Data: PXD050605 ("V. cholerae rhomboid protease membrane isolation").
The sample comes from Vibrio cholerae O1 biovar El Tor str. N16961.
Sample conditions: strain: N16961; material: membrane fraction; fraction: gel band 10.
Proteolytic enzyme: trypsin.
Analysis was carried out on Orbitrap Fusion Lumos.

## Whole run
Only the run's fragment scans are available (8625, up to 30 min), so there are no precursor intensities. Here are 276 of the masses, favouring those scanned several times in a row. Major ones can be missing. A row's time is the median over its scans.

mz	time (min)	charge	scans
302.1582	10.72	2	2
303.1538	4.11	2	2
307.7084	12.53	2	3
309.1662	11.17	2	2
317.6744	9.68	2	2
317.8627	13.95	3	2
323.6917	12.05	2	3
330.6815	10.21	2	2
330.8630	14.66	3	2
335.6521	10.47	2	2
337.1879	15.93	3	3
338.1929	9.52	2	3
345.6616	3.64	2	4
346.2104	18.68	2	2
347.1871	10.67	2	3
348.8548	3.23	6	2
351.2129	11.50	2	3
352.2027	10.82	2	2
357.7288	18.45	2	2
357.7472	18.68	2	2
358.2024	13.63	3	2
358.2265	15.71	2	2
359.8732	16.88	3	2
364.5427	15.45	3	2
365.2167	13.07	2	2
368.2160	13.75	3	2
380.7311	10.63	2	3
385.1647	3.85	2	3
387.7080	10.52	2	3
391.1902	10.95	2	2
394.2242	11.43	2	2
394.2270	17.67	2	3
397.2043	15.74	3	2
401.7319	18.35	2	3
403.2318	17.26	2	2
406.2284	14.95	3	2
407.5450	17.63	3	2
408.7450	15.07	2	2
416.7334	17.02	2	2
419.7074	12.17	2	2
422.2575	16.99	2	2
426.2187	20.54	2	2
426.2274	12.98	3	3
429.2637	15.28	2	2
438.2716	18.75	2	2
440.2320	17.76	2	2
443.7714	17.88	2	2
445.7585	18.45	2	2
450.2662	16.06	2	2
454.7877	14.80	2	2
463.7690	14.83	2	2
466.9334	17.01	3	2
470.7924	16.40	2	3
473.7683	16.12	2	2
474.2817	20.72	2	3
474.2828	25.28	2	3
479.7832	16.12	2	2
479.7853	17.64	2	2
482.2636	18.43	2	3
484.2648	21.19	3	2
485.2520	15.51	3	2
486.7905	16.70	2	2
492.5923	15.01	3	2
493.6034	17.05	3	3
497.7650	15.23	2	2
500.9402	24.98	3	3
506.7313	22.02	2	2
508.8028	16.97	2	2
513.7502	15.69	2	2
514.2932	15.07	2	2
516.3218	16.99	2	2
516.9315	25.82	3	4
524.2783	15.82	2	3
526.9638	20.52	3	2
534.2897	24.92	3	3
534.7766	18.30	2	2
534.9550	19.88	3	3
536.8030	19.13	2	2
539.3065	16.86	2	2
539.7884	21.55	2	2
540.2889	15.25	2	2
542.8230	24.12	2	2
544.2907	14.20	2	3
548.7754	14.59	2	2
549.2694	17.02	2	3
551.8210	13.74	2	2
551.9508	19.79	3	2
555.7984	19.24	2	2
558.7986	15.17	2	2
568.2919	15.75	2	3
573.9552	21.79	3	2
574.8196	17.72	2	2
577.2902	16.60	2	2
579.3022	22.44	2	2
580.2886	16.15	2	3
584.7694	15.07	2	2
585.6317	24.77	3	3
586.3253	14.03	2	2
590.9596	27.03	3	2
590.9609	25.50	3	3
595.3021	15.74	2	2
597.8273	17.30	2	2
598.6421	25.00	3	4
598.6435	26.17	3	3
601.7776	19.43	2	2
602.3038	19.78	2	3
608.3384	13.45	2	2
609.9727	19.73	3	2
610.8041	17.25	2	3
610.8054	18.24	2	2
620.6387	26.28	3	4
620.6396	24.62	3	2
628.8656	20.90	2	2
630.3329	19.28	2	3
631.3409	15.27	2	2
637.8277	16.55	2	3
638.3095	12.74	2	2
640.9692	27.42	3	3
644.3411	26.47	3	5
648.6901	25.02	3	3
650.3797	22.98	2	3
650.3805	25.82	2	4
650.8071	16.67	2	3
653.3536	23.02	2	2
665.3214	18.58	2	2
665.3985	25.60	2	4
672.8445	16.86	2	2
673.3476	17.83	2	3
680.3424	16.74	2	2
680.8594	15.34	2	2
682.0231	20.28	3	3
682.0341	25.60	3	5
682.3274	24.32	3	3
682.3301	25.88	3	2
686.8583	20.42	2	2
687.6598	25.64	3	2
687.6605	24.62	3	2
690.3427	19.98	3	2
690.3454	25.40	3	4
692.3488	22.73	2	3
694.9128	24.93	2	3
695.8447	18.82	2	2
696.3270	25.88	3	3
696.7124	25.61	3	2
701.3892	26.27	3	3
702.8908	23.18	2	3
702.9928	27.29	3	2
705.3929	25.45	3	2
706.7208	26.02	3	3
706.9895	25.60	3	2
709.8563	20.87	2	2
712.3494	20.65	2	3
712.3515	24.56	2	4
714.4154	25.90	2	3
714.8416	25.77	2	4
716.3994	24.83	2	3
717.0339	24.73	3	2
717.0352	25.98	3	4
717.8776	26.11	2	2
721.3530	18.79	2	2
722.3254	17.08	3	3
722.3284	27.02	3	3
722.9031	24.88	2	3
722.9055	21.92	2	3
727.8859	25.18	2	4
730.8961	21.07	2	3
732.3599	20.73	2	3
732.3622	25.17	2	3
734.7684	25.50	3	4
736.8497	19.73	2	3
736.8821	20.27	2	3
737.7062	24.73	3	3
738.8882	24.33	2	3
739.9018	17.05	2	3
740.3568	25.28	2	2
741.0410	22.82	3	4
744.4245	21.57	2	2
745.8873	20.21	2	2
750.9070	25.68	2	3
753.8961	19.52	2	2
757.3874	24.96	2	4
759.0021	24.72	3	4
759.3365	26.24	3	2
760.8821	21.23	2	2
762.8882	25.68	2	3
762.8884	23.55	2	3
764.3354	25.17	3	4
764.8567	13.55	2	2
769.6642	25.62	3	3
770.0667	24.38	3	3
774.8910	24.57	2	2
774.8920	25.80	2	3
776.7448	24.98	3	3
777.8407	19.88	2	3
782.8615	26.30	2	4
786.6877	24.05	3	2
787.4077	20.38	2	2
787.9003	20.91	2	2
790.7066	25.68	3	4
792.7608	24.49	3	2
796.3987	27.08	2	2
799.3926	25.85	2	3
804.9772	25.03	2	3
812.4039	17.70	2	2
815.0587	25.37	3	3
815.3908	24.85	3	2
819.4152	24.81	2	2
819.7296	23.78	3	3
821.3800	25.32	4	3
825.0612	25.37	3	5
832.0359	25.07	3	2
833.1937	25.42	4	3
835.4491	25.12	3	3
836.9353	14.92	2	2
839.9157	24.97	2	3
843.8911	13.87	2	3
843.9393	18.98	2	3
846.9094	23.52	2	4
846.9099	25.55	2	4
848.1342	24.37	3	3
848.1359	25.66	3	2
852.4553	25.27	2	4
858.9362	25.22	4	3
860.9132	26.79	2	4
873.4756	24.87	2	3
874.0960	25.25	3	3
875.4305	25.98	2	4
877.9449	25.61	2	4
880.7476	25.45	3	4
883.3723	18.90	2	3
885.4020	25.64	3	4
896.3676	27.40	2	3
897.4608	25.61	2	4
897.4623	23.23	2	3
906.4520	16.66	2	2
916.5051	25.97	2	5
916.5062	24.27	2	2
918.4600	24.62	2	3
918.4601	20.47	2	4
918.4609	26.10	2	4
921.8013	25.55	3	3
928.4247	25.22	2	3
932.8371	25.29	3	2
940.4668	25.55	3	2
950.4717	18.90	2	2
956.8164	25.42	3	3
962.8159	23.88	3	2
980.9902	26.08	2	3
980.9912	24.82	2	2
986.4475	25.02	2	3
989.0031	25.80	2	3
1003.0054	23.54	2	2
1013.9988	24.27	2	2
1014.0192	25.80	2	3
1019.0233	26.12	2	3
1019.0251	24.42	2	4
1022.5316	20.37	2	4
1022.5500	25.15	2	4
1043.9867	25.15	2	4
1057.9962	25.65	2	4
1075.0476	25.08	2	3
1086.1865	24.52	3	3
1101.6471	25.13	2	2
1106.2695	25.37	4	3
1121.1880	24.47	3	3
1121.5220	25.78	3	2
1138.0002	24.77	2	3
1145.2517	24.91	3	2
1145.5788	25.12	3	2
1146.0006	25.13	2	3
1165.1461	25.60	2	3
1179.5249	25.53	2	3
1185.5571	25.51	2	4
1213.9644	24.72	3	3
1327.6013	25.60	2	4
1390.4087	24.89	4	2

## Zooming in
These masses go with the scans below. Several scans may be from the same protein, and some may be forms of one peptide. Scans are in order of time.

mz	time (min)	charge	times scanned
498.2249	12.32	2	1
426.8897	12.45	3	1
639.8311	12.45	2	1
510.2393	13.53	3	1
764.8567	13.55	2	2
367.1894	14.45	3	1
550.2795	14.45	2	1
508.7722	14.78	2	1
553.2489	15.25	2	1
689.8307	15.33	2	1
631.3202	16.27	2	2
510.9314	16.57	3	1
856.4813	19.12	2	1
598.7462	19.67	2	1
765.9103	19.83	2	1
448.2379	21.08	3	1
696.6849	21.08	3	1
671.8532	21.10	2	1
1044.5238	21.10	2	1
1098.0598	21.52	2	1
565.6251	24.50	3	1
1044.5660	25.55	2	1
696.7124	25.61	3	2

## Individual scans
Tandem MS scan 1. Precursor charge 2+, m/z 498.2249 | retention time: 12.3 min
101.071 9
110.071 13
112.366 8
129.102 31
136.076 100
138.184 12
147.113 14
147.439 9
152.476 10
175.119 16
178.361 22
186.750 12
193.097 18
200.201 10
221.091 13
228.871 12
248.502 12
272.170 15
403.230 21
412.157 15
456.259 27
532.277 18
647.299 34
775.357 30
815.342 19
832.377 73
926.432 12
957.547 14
Leading candidate: YGQDEVER
Confidence in the match: firm, 99%
From: Tellurite resistance protein-related protein (VC_0813, Q9KTS5)
Assigned peaks: Imm-Q = 101.07, Imm-Y = 136.08, y1 = 175.12, a2 = 193.10, b2 = 221.09, y3 = 403.23, y4 = 532.28, y5 = 647.30, y6 = 775.36, y7 = 832.38

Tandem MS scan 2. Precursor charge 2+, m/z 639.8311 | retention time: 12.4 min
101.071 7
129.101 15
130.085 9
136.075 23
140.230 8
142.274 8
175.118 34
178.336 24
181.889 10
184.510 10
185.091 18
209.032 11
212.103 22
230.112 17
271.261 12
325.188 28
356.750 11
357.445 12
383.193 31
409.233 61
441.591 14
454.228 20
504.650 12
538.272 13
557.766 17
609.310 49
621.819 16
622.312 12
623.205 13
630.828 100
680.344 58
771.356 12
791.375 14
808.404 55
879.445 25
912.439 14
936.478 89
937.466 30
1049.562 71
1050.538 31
Leading candidate: QTLGAQAAEPHR
Confidence in the match: firm, 99%
From: Energy-dependent translational throttle protein EttA (ettA, Q9KU31)
Assigned peaks: a1 = 101.07, y1 = 175.12, b2-H2O = 212.10, b2 = 230.11, b3-H2O = 325.19, b4-NH3 = 383.19, y3 = 409.23, b5-NH3 = 454.23, y4 = 538.27, y5 = 609.31, p-H2O++ = 630.83, y6 = 680.34, y7-NH3 = 791.38, y7 = 808.40, y8 = 879.45, y9 = 936.48, y10 = 1049.56

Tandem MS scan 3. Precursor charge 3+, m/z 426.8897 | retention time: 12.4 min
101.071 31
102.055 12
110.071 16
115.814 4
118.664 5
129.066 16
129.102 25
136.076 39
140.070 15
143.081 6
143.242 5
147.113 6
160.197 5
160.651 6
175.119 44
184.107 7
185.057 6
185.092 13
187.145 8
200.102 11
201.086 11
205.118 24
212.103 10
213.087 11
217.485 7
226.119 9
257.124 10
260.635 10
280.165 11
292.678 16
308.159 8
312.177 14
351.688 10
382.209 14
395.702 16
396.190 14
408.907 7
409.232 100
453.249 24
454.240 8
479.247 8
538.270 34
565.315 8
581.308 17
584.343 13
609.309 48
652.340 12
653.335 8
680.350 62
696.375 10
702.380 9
Same neutral mass as scan 2, in a different charge state and at about the same time. The peaks in common include scan 2's y1, y3, y4, y5 and y6.
Leading candidate: QTLGAQAAEPHR
Confidence in the match: firm, 99%
From: Energy-dependent translational throttle protein EttA (ettA, Q9KU31)
Assigned peaks: a1 = 101.07, Imm-E = 102.06, Imm-H = 110.07, internal GA = 129.07, internal AA = 143.08, y1 = 175.12, internal AQ = 200.10, internal AE = 201.09, y3++ = 205.12, b2-H2O = 212.10, b2-NH3 = 213.09, internal GAQ = 257.12, y4-H2O++ = 260.64, y2 = 312.18, b4-H2O = 382.21, y7-H2O++ = 395.70, y7-NH3++ = 396.19, y3 = 409.23, b5-H2O = 453.25, y4 = 538.27, b6-H2O = 581.31, y5 = 609.31, b7-H2O = 652.34, y6 = 680.35

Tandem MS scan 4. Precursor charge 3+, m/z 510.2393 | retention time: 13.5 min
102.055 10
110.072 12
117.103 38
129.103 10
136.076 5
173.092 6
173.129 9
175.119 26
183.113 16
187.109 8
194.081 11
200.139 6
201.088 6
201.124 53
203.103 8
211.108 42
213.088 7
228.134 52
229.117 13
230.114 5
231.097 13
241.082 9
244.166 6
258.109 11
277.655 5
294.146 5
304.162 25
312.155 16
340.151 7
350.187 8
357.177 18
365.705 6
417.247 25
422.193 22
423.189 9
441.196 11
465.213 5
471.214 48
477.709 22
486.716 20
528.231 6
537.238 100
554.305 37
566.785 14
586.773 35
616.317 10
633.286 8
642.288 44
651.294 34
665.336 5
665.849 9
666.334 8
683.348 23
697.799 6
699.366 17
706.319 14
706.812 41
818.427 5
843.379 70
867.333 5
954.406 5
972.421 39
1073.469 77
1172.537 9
Leading candidate: VQEVTEC[Carbamidomethyl]EHIER
Confidence in the match: firm, 99%
From: Acetolactate synthase small subunit (VC_2482, Q9KP91)
Assigned peaks: Imm-E = 102.06, Imm-H = 110.07, internal VT-CO = 173.13, y1 = 175.12, internal VT-H2O = 183.11, a2 = 200.14, internal VT = 201.12, internal TE-CO = 203.10, b2-NH3 = 211.11, internal TE-H2O = 213.09, b2 = 228.13, internal EV = 229.12, internal QE-CO = 230.11, internal TE = 231.10, internal QE = 258.11, y4++ = 277.66, y2 = 304.16, b3-NH3 = 340.15, b3 = 357.18, y3 = 417.25, y6++ = 422.19, y7-H2O++ = 477.71, y7++ = 486.72, y8-H2O++ = 528.23, y8++ = 537.24, y4 = 554.31, y9++ = 586.77, y10-H2O++ = 642.29, y10++ = 651.29, y5-H2O = 665.34, y5 = 683.35, y11-H2O++ = 706.32, y11-NH3++ = 706.81, y6 = 843.38, y7-H2O = 954.41, y7 = 972.42, y8 = 1073.47, y9 = 1172.54

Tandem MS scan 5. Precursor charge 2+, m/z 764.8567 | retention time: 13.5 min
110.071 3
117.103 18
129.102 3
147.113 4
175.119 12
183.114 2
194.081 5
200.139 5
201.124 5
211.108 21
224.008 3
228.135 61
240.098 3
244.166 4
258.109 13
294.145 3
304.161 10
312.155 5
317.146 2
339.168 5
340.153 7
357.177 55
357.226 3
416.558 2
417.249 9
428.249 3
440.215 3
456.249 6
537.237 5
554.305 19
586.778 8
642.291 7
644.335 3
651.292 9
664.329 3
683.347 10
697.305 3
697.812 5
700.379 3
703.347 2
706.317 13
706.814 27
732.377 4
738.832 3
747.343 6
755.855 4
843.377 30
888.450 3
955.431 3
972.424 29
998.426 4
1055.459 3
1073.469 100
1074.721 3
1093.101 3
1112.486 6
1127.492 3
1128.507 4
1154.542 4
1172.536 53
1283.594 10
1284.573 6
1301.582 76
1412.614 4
Same neutral mass as scan 4, in a different charge state and at about the same time. Recurring here: that scan's y5, y6, y7, y8, y8++, y9, y9++ and y10++.
Leading candidate: VQEVTEC[Carbamidomethyl]EHIER
Confidence in the match: firm, 99%
From: Acetolactate synthase small subunit (VC_2482, Q9KP91)
Assigned peaks: Imm-H = 110.07, y1 = 175.12, internal VT-H2O = 183.11, a2 = 200.14, internal VT = 201.12, b2-NH3 = 211.11, b2 = 228.14, internal QE-H2O = 240.10, internal QE = 258.11, y2 = 304.16, b3-H2O = 339.17, b3-NH3 = 340.15, b3 = 357.18, y3 = 417.25, a4 = 428.25, b4 = 456.25, y8++ = 537.24, y4 = 554.31, y9++ = 586.78, y10-H2O++ = 642.29, y10++ = 651.29, y5 = 683.35, y11-H2O++ = 706.32, y11-NH3++ = 706.81, p-H2O++ = 755.86, y6 = 843.38, y7 = 972.42, y8-H2O = 1055.46, y8 = 1073.47, y9 = 1172.54, y10 = 1301.58, y11-NH3 = 1412.61

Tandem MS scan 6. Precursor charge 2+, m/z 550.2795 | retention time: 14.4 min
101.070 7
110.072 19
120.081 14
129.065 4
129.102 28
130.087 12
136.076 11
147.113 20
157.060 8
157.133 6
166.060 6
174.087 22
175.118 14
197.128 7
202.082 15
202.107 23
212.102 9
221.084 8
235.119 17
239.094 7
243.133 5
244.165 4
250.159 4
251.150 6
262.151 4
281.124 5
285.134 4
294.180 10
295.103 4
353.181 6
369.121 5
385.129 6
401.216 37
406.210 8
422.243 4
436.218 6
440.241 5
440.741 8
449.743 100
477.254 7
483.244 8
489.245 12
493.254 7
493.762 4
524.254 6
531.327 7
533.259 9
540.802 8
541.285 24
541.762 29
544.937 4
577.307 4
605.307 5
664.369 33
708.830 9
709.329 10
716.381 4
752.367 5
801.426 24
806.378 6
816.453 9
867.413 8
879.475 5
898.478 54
Leading candidate: NSPHLEQFK
Confidence in the match: firm, 99%
From: Chaperone protein HtpG (htpG, P22359)
Assigned peaks: Imm-Q = 101.07, Imm-H = 110.07, Imm-F = 120.08, y1-H2O = 129.10, y1-NH3 = 130.09, y1 = 147.11, a2 = 174.09, b2 = 202.08, internal PH = 235.12, internal LE = 243.13, internal HL = 251.15, b3-H2O = 281.12, y2 = 294.18, y6++ = 401.22, y3 = 422.24, y7-H2O++ = 440.74, y7++ = 449.74, y8++ = 493.25, p-NH3++ = 541.76, internal PHLEQ = 605.31, y5 = 664.37, internal PHLEQF = 752.37, y6 = 801.43, b7 = 806.38, y7 = 898.48

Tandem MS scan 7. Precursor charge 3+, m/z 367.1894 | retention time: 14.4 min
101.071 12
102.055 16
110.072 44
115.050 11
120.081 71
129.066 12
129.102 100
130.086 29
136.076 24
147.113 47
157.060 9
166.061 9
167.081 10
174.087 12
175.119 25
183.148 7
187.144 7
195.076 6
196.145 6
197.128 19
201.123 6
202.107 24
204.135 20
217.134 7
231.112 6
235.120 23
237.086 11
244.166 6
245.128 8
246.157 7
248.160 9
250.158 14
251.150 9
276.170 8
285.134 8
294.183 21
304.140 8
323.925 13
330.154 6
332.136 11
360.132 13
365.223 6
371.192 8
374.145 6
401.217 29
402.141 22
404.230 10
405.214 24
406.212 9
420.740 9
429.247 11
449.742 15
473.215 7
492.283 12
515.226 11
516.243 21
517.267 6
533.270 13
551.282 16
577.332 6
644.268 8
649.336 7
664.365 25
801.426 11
Same neutral mass as scan 6, at another charge and at about the same time. Shared peaks include that scan's y1, y2, y5, y6, y6++ and y7++.
Leading candidate: NSPHLEQFK
Confidence in the match: firm, 99%
From: Chaperone protein HtpG (htpG, P22359)
Assigned peaks: Imm-Q = 101.07, Imm-E = 102.06, Imm-H = 110.07, Imm-F = 120.08, y1-H2O = 129.10, y1-NH3 = 130.09, y1 = 147.11, a2 = 174.09, y2-H2O = 276.17, y2 = 294.18, internal LEQ = 371.19, y6++ = 401.22, y3-H2O = 404.23, y3-NH3 = 405.21, y7++ = 449.74, y4-H2O = 533.27, y4 = 551.28, y5 = 664.37, y6 = 801.43

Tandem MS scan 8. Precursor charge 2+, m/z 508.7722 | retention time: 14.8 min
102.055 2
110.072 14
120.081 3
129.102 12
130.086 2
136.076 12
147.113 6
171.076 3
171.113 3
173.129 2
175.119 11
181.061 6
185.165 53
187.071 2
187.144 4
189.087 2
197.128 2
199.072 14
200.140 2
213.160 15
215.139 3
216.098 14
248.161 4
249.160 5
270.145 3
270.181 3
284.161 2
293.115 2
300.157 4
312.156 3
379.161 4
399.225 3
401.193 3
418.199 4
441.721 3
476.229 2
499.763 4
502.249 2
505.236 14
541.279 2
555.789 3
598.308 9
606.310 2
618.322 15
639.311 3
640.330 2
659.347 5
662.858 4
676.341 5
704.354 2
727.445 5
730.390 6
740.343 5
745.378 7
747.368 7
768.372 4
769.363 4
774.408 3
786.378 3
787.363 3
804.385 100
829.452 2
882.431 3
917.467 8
Leading candidate: VIGELSGGER
Confidence in the match: firm, 99%
From: Energy-dependent translational throttle protein EttA (ettA, Q9KU31)
Assigned peaks: Imm-E = 102.06, internal IG = 171.11, y1 = 175.12, a2 = 185.17, internal GE = 187.07, b2 = 213.16, b3 = 270.18, internal IGE = 300.16, b4 = 399.23, p-H2O++ = 499.76, y5 = 505.24, y6 = 618.32, y7 = 747.37, y8-H2O = 786.38, y8-NH3 = 787.36, y8 = 804.39, y9 = 917.47

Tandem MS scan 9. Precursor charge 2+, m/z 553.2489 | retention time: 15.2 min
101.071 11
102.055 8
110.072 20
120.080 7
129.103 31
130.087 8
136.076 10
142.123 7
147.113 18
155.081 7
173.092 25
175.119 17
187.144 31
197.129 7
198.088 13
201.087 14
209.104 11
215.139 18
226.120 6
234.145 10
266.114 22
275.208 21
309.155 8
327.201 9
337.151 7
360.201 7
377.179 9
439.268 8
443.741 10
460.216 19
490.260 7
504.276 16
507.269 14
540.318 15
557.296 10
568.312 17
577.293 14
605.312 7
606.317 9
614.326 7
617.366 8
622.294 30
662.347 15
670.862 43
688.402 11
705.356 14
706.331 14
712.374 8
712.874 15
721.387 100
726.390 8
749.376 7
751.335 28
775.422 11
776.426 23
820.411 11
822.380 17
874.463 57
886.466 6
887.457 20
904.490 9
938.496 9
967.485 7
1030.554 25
Leading candidate: EGPAEDFANR
Confidence in the match: firm, 99%
From: Chaperone protein HtpG (htpG, P22359)
Assigned peaks: a1 = 102.06, Imm-F = 120.08, y1 = 175.12, b3-H2O = 266.11, b4-H2O = 337.15, y3 = 360.20, y8++ = 460.22, y4 = 507.27, y5 = 622.29, y6 = 751.34, y7 = 822.38

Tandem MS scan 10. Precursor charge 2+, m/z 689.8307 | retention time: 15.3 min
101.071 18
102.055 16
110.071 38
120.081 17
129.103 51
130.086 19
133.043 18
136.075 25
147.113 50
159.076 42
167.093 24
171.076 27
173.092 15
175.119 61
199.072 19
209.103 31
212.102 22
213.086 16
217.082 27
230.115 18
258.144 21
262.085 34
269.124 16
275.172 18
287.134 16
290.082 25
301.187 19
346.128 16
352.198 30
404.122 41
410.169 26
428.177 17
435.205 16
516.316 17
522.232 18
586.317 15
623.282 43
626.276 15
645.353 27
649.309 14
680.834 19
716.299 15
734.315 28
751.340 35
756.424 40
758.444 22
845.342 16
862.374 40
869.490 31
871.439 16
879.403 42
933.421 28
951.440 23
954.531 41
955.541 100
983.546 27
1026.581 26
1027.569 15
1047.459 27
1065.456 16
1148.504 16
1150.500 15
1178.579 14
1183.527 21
Leading candidate: TDEM[Oxidation]QLEQIQK
Confidence in the match: firm, 99%
From: Acetolactate synthase small subunit (VC_2482, Q9KP91)
Assigned peaks: Imm-Q = 101.07, Imm-E = 102.06, y1-H2O = 129.10, y1-NH3 = 130.09, y1 = 147.11, b2-H2O = 199.07, b2 = 217.08, y2-NH3 = 258.14, y2 = 275.17, b3 = 346.13, y4 = 516.32, y5 = 645.35, p-H2O++ = 680.83, b6-H2O = 716.30, b6 = 734.32, y6 = 758.44, b7-H2O = 845.34

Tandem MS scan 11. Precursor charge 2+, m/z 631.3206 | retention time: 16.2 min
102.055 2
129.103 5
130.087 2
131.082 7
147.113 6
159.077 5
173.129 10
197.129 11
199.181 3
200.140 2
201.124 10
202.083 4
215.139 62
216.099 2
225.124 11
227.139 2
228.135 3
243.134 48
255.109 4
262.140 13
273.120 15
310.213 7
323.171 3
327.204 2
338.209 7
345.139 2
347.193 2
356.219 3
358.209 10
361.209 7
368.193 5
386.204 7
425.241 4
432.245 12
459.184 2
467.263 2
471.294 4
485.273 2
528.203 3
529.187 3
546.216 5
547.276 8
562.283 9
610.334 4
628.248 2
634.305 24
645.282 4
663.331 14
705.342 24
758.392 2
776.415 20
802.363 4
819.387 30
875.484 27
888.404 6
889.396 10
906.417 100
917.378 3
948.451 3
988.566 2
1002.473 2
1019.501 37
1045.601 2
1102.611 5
Leading candidate: ELISNASDAVDK
Confidence in the match: good, 90%
From: Chaperone protein HtpG (htpG, P22359)
Assigned peaks: a1 = 102.06, y1-H2O = 129.10, y1-NH3 = 130.09, y1 = 147.11, internal IS-CO = 173.13, internal IS = 201.12, internal SN = 202.08, a2 = 215.14, b2-H2O = 225.12, b2 = 243.13, y2 = 262.14, b3-H2O = 338.21, internal ASDA = 345.14, b3 = 356.22, y3 = 361.21, b4-H2O = 425.24, y4 = 432.25, y5 = 547.28, y6 = 634.31, y7 = 705.34, y8-NH3 = 802.36, y8 = 819.39, y9-H2O = 888.40, y9-NH3 = 889.40, y9 = 906.42, y10-NH3 = 1002.47, y10 = 1019.50
Further peaks fit a co-eluting peptide: SAGGIVLTGSAAEK/2 at m/z 630.84, with b2 = 159.08, b3 = 216.10, b4 = 273.12, y3 = 347.19, b5 = 386.20, b6 = 485.27, y6 = 562.28, y7 = 663.33, y8 = 776.42, y9 = 875.48, y10 = 988.57, y12 = 1102.61

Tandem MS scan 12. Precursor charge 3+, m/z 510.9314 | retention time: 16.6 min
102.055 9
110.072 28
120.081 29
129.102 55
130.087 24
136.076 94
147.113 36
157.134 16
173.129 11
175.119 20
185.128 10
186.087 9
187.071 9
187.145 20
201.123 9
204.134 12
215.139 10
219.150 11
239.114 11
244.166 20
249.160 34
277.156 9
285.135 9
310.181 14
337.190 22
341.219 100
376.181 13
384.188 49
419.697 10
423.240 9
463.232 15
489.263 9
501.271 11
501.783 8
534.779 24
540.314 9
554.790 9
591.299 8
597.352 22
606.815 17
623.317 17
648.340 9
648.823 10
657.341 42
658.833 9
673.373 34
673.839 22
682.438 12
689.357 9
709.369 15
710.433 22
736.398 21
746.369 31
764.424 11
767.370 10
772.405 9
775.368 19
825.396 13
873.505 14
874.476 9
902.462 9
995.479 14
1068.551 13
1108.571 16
Leading candidate: IATHILDYRDEGK
Confidence in the match: good, 90%
From: Energy-dependent translational throttle protein EttA (ettA, Q9KU31)
Assigned peaks: Imm-E = 102.06, Imm-H = 110.07, y1-H2O = 129.10, y1-NH3 = 130.09, Imm-Y = 136.08, y1 = 147.11, a2 = 157.13, b2 = 185.13, y2 = 204.13, y6++ = 384.19, b4 = 423.24, y9++ = 554.79, b10-NH3++ = 591.30, y10++ = 623.32, y11++ = 673.84, y12++ = 709.37, b7 = 764.42, y6 = 767.37, y8 = 995.48, y9 = 1108.57

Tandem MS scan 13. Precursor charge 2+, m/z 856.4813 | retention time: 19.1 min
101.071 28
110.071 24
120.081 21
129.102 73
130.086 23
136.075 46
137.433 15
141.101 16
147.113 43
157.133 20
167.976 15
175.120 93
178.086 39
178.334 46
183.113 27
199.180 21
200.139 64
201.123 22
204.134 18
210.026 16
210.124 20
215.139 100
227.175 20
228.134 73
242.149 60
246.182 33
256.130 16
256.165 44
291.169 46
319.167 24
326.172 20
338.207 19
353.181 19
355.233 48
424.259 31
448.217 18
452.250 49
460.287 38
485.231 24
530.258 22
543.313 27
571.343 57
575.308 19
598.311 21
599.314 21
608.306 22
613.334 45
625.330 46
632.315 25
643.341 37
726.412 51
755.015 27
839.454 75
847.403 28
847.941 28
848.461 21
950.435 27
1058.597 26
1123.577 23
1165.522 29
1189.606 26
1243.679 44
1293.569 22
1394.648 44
Leading candidate: no peptide assigned

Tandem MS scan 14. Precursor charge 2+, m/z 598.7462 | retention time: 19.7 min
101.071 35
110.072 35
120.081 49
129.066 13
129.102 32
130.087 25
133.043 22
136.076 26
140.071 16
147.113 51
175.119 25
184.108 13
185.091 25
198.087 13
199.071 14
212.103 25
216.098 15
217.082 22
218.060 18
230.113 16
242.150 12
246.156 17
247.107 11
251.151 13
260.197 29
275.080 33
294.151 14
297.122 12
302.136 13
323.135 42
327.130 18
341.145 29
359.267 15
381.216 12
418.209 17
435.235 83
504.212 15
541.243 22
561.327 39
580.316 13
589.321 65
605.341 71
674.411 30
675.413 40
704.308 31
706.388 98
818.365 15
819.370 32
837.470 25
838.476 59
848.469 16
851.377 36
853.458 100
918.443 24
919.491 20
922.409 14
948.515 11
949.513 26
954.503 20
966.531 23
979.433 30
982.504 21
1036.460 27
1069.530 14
Leading candidate: C[Carbamidomethyl]GGAFYC[Carbamidomethyl]SFK
Confidence in the match: firm, 99%
From: Tellurite resistance protein-related protein (VC_0813, Q9KTS5)
Assigned peaks: Imm-F = 120.08, y1-H2O = 129.10, y1-NH3 = 130.09, a1 = 133.04, Imm-Y = 136.08, y1 = 147.11, b2 = 218.06, b3 = 275.08, y3 = 381.22, y4 = 541.24, y5 = 704.31, y6 = 851.38, y7 = 922.41, y8 = 979.43, y9 = 1036.46
Further peaks fit a co-eluting peptide: GASEFTGIPYR/2 at m/z 599.30, with b2 = 129.07, y1 = 175.12, b3 = 216.10, y3 = 435.24, y5 = 605.34, y6 = 706.39, y7 = 853.46, y8 = 982.50, y9 = 1069.53

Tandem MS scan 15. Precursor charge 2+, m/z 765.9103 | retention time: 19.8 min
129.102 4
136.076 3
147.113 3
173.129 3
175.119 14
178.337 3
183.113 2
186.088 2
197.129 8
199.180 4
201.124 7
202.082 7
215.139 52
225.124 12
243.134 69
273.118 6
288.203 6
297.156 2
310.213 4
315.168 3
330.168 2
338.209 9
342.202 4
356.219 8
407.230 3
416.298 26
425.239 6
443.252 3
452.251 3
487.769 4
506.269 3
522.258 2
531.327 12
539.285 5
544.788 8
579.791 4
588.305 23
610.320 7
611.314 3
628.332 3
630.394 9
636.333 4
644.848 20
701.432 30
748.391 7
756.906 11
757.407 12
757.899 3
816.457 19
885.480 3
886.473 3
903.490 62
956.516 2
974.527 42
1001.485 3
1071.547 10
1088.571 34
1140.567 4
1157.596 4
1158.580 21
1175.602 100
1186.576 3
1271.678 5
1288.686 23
Relative to scan 11, the neutral mass is about 269.18 Da heavier. Shared peaks include that scan's b2 and b3. Shifted by that mass: that scan's y1 to 416.30 (y3 here), y2 to 531.33 (y4 here), y3 to 630.39 (y5 here), y4 to 701.43 (y6 here), y5 to 816.46 (y7 here).
Leading candidate: ELISNASDAVDKLR
Confidence in the match: firm, 99%
From: Chaperone protein HtpG (htpG, P22359)
Assigned peaks: internal IS-CO = 173.13, y1 = 175.12, internal IS-H2O = 183.11, internal NA = 186.09, internal IS = 201.12, internal SN = 202.08, a2 = 215.14, b2-H2O = 225.12, b2 = 243.13, internal SNA = 273.12, y2 = 288.20, internal ISN-H2O = 297.16, internal ISN = 315.17, b3-H2O = 338.21, b3 = 356.22, y3 = 416.30, b4-H2O = 425.24, b4 = 443.25, y8++ = 452.25, y9++ = 487.77, y4 = 531.33, b5-H2O = 539.29, y10++ = 544.79, y11-NH3++ = 579.79, y11++ = 588.31, b6-H2O = 610.32, b6 = 628.33, y5 = 630.39, y12-NH3++ = 636.33, y12++ = 644.85, y6 = 701.43, p-H2O++ = 756.91, p-H2O++ isotope = 757.41, y7 = 816.46, y8-H2O = 885.48, y8 = 903.49, y9-H2O = 956.52, y9 = 974.53, y10-NH3 = 1071.55, y10 = 1088.57, y11-H2O = 1157.60, y11-NH3 = 1158.58, y11 = 1175.60, y12 = 1288.69

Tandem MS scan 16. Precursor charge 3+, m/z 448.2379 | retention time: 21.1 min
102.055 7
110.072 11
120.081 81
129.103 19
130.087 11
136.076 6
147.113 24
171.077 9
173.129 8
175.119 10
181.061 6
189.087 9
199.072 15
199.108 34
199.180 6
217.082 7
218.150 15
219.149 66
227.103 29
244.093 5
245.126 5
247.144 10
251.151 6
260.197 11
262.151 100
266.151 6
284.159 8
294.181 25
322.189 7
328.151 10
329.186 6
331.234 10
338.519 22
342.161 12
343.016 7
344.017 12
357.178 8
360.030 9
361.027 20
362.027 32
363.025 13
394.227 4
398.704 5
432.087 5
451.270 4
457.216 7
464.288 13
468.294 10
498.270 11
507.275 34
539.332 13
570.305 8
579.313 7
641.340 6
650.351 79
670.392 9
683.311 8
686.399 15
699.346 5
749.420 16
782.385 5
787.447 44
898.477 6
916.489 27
Leading candidate: ESLPETFAHLAK
Confidence in the match: firm, 99%
From: Tellurite resistance protein-related protein (VC_0813, Q9KTS5)
Assigned peaks: a1 = 102.06, Imm-H = 110.07, Imm-F = 120.08, y1-H2O = 129.10, y1-NH3 = 130.09, y1 = 147.11, a2 = 189.09, b2-H2O = 199.07, b2 = 217.08, y2 = 218.15, internal AHL = 322.19, internal PET = 328.15, y3 = 331.23, y9+++ = 338.52, y7++ = 394.23, y4-NH3 = 451.27, internal TFAH = 457.22, y4 = 468.29, y9-H2O++ = 498.27, y9++ = 507.28, y5 = 539.33, internal PETFAH = 683.31, y6 = 686.40, y7 = 787.45, y8-H2O = 898.48, y8 = 916.49

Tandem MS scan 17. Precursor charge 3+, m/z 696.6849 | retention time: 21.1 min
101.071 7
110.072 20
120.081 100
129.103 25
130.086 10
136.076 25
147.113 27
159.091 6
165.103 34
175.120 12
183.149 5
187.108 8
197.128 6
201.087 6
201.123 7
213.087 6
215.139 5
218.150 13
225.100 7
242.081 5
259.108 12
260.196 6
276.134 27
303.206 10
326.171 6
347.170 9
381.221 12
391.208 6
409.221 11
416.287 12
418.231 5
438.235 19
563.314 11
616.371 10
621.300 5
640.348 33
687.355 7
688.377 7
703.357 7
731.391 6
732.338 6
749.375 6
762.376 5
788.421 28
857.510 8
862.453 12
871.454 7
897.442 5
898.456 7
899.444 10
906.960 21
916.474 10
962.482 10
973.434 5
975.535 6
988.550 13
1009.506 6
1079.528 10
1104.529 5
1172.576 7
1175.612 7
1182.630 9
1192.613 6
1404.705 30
Leading candidate: FQALSHPDLYQGDAELGVK
Confidence in the match: firm, 99%
From: Chaperone protein HtpG (htpG, P22359)
Assigned peaks: Imm-Q = 101.07, Imm-H = 110.07, Imm-F = 120.08, y1-H2O = 129.10, y1-NH3 = 130.09, Imm-Y = 136.08, y1 = 147.11, internal AE = 201.09, internal LS = 201.12, internal PD = 213.09, internal SH = 225.10, b2-NH3 = 259.11, b2 = 276.13, y3 = 303.21, internal PDL = 326.17, b3 = 347.17, b7++ = 391.21, internal ALSH = 409.22, y4 = 416.29, y6 = 616.37, y7 = 731.39, y14-H2O++ = 762.38, y8 = 788.42, y16-H2O++ = 862.45, y16++ = 871.45, y9-H2O = 898.46, y9-NH3 = 899.44, y17++ = 906.96, y9 = 916.47, b18-H2O++ = 962.48, b9 = 1009.51, y10 = 1079.53, b10 = 1172.58, y11-NH3 = 1175.61, y11 = 1192.61, y13 = 1404.71

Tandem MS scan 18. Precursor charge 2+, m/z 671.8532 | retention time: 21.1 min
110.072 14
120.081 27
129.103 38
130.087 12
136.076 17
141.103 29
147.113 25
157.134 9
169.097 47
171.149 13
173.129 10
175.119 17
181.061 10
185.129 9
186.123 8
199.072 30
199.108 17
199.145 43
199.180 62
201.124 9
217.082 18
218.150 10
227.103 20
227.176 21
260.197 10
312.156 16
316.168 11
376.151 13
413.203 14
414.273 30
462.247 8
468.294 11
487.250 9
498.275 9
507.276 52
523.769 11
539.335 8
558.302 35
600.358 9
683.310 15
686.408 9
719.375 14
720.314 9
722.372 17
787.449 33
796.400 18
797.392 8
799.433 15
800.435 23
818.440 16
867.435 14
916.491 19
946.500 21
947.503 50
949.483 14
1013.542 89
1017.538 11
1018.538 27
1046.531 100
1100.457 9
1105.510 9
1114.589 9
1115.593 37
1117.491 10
The same neutral mass as scan 16, in a different charge state and at about the same time. The peaks in common include that scan's b2, y1, y2, y4, y5, y7, y8 and y9++.
Leading candidate: ESLPETFAHLAK
Confidence in the match: firm, 99%
From: Tellurite resistance protein-related protein (VC_0813, Q9KTS5)
Assigned peaks: Imm-H = 110.07, Imm-F = 120.08, y1-H2O = 129.10, y1-NH3 = 130.09, y1 = 147.11, b2-H2O = 199.07, y2-NH3 = 201.12, b2 = 217.08, y2 = 218.15, b3-H2O = 312.16, y4 = 468.29, y9-H2O++ = 498.28, y9++ = 507.28, y5 = 539.34, y7 = 787.45, y8 = 916.49, y9 = 1013.54

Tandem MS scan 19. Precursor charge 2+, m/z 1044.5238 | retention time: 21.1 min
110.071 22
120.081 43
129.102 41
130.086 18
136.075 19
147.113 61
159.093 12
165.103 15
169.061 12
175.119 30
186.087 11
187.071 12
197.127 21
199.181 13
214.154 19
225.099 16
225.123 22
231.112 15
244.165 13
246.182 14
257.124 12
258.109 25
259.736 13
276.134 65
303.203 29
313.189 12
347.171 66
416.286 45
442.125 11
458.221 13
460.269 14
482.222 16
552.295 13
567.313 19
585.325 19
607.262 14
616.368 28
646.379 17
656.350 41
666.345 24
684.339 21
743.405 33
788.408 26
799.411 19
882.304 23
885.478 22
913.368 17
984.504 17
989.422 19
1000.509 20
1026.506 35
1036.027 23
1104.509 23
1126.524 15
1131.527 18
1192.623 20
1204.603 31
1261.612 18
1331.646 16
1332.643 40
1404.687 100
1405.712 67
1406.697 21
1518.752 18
The same neutral mass as scan 17, in a different charge state and at about the same time. Shared peaks include scan 17's b3, y1, y3, y4, y6, y8, y11 and y13.
Leading candidate: FQALSHPDLYQGDAELGVK
Confidence in the match: firm, 99%
From: Chaperone protein HtpG (htpG, P22359)
Assigned peaks: Imm-H = 110.07, Imm-F = 120.08, y1-H2O = 129.10, y1-NH3 = 130.09, Imm-Y = 136.08, y1 = 147.11, y2 = 246.18, b2 = 276.13, y3 = 303.20, internal QAL = 313.19, b3 = 347.17, y4 = 416.29, y6 = 616.37, a6 = 656.35, b6-H2O = 666.35, b6 = 684.34, y8 = 788.41, p-NH3++ = 1036.03, y11 = 1192.62, y13 = 1404.69

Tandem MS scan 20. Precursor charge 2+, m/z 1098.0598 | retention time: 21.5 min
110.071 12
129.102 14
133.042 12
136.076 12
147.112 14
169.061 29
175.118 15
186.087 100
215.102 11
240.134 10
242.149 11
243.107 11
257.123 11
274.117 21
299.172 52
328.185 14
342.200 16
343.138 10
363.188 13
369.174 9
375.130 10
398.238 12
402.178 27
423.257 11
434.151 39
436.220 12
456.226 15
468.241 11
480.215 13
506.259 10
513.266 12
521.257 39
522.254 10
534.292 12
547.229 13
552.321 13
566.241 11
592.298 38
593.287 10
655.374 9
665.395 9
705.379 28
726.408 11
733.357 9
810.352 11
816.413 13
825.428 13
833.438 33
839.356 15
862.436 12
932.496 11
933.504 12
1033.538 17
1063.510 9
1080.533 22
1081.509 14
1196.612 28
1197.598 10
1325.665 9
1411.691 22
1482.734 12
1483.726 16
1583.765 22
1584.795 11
Leading candidate: GQIVDVTASQYTVQLAGTSEK
Confidence in the match: firm, 99%
From: Acetolactate synthase small subunit (VC_2482, Q9KP91)
Assigned peaks: y1-H2O = 129.10, Imm-Y = 136.08, y1 = 147.11, b2-NH3 = 169.06, b2 = 186.09, internal VD = 215.10, internal QI = 242.15, b3 = 299.17, internal IVD = 328.19, y3 = 363.19, b4 = 398.24, b5 = 513.27, y5 = 521.26, y6 = 592.30, y7 = 705.38, y14-NH3++ = 733.36, y8-NH3 = 816.41, y8 = 833.44, y9 = 932.50, y9 isotope = 933.50, y10 = 1033.54, y11 = 1196.61, y13 = 1411.69, y14 = 1482.73, y14 isotope = 1483.73, y15 = 1583.77

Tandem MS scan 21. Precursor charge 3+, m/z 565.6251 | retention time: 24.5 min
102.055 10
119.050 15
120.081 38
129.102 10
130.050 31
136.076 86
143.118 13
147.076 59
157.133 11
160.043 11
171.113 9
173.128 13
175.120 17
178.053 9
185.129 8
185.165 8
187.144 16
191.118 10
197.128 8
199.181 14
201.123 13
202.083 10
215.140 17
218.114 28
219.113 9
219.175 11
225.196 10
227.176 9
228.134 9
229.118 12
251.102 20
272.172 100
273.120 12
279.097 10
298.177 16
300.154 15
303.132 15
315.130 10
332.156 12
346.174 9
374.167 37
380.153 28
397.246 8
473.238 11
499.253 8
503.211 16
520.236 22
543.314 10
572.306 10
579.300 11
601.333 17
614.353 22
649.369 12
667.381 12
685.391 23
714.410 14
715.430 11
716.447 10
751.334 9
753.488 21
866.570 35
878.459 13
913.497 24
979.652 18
Leading candidate: ITTVQAAIDYVTSNAQ
Confidence in the match: firm, 99%
From: Acyl carrier protein (acpP, Q9KQH8)
Assigned peaks: y1-NH3 = 130.05, Imm-Y = 136.08, y1 = 147.08, a2 = 187.14, b2-H2O = 197.13, b2 = 215.14, y2 = 218.11, internal SNA = 273.12, b3-H2O = 298.18, internal AID = 300.15, internal TSN = 303.13, y3-NH3 = 315.13, y3 = 332.16, internal TSNA = 374.17, b4-H2O = 397.25, y5-NH3 = 503.21, y5 = 520.24, b5 = 543.31, b6 = 614.35, b7-H2O = 667.38, b7 = 685.39, b9 = 913.50
Further peaks fit a co-eluting peptide: KVIILEGILLLTDPR/3 at m/z 565.03, with y1 = 175.12, y2 = 272.17, y5 = 601.33, y6 = 714.41, b7 = 753.49, b8 = 866.57, b9 = 979.65

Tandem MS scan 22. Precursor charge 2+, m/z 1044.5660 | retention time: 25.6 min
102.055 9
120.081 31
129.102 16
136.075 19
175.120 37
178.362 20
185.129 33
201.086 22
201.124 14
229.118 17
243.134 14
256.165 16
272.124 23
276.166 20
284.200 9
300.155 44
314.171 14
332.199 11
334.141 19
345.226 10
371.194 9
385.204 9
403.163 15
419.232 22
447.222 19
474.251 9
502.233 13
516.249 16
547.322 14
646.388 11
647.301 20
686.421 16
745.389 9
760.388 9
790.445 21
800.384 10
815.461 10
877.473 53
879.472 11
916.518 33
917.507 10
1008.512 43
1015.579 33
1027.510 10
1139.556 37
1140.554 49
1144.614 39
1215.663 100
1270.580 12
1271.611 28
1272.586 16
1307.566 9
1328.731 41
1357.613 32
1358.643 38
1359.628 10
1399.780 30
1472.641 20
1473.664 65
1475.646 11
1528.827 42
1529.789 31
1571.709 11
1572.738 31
Leading candidate: LDAFIEAIAEVTEVIEVAR
Confidence in the match: firm, 99%
From: Acetolactate synthase small subunit (VC_2482, Q9KP91)
Assigned peaks: Imm-E = 102.06, Imm-F = 120.08, y1 = 175.12, a2 = 201.12, b2 = 229.12, b3 = 300.16, internal IEA = 314.17, internal AFI = 332.20, internal DAF = 334.14, y3 = 345.23, a4 = 419.23, b4 = 447.22, y6 = 686.42, b7 = 760.39, y7 = 815.46, y8 = 916.52, y9 = 1015.58, y10 = 1144.61, y11 = 1215.66, y12 = 1328.73, y13 = 1399.78, y14 = 1528.83
Further peaks fit a co-eluting peptide: IAAEMVDSMMMSGSVSAITR/2 at m/z 1043.99, with b2 = 185.13, b3 = 256.17, y2 = 276.17, b5 = 516.25, y5 = 547.32, y6 = 646.39, y8 = 790.45, y9 = 877.47, y10 = 1008.51, y11 = 1139.56

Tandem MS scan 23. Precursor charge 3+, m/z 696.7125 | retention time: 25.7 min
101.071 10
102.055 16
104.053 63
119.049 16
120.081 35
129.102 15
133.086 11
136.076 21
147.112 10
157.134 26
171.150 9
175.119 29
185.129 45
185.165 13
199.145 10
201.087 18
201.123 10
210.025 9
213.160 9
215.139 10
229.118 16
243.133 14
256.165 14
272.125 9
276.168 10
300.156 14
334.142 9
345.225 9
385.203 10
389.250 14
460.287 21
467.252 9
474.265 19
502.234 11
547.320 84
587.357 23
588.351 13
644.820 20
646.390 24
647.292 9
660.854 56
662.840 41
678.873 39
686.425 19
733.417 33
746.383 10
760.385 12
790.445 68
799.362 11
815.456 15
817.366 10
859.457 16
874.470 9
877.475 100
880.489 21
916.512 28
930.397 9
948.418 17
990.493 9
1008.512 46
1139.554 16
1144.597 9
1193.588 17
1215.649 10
Same neutral mass as scan 22, in a different charge state and at about the same time. The peaks in common include that scan's b3, b7, y1, y3, y6, y7, y8 and y11.
Leading candidate: LDAFIEAIAEVTEVIEVAR
Confidence in the match: firm, 99%
From: Acetolactate synthase small subunit (VC_2482, Q9KP91)
Assigned peaks: Imm-E = 102.06, Imm-F = 120.08, y1 = 175.12, a2 = 201.12, b2 = 229.12, b3 = 300.16, y3 = 345.23, y4 = 474.27, y5 = 587.36, y6 = 686.43, b7 = 760.39, y7 = 815.46, y8 = 916.51, y11 = 1215.65
Further peaks fit a co-eluting peptide: IAAEMVDSMMMSGSVSAITR/3 at m/z 696.32, with b2 = 185.13, b3 = 256.17, y2 = 276.17, y3 = 389.25, y4 = 460.29, y5 = 547.32, y6 = 646.39, y7 = 733.42, y8 = 790.45, y9 = 877.48, b9 = 948.42, y10 = 1008.51, y11 = 1139.55

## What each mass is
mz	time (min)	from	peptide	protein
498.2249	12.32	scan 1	YGQDEVER	Tellurite resistance protein-related protein (Q9KTS5)
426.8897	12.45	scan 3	QTLGAQAAEPHR	ettA
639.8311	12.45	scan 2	QTLGAQAAEPHR	ettA
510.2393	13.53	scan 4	VQEVTEC[Carbamidomethyl]EHIER	Acetolactate synthase small subunit (Q9KP91)
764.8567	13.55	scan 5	VQEVTEC[Carbamidomethyl]EHIER	Acetolactate synthase small subunit (Q9KP91)
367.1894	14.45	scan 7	NSPHLEQFK	htpG
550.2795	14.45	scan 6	NSPHLEQFK	htpG
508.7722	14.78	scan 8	VIGELSGGER	ettA
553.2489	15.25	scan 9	EGPAEDFANR	htpG
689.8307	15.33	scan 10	TDEM[Oxidation]QLEQIQK	Acetolactate synthase small subunit (Q9KP91)
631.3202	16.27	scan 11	ELISNASDAVDK	htpG
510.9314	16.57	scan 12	IATHILDYRDEGK	ettA
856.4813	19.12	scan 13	no label	-
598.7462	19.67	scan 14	C[Carbamidomethyl]GGAFYC[Carbamidomethyl]SFK	Tellurite resistance protein-related protein (Q9KTS5)
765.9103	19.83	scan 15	ELISNASDAVDKLR	htpG
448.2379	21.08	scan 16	ESLPETFAHLAK	Tellurite resistance protein-related protein (Q9KTS5)
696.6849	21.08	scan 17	FQALSHPDLYQGDAELGVK	htpG
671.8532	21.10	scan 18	ESLPETFAHLAK	Tellurite resistance protein-related protein (Q9KTS5)
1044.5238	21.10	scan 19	FQALSHPDLYQGDAELGVK	htpG
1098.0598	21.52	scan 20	GQIVDVTASQYTVQLAGTSEK	Acetolactate synthase small subunit (Q9KP91)
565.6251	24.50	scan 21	ITTVQAAIDYVTSNAQ	acpP
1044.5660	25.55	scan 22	LDAFIEAIAEVTEVIEVAR	Acetolactate synthase small subunit (Q9KP91)
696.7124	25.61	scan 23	LDAFIEAIAEVTEVIEVAR	Acetolactate synthase small subunit (Q9KP91)

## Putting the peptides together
- Scans 1, 14, 16 and 18: 3 peptides of Tellurite resistance protein-related protein (VC_0813, Q9KTS5). These scans cover residues 110-121 and 125-142 of its 192 residues.
- Scans 2, 3, 8 and 12: 3 peptides of Energy-dependent translational throttle protein EttA (ettA, Q9KU31). These scans cover residues 441-450, 507-519 and 536-547 of its 555 residues.
- Scans 4, 5, 10, 20, 22 and 23: 4 peptides of Acetolactate synthase small subunit (VC_2482, Q9KP91). These scans cover residues 52-62, 73-84 and 110-149 of its 164 residues.
- Scans 6, 7, 9, 11, 15, 17 and 19: 5 peptides of Chaperone protein HtpG (htpG, P22359). These scans cover residues 39-71, 392-401 and 451-459 of its 635 residues.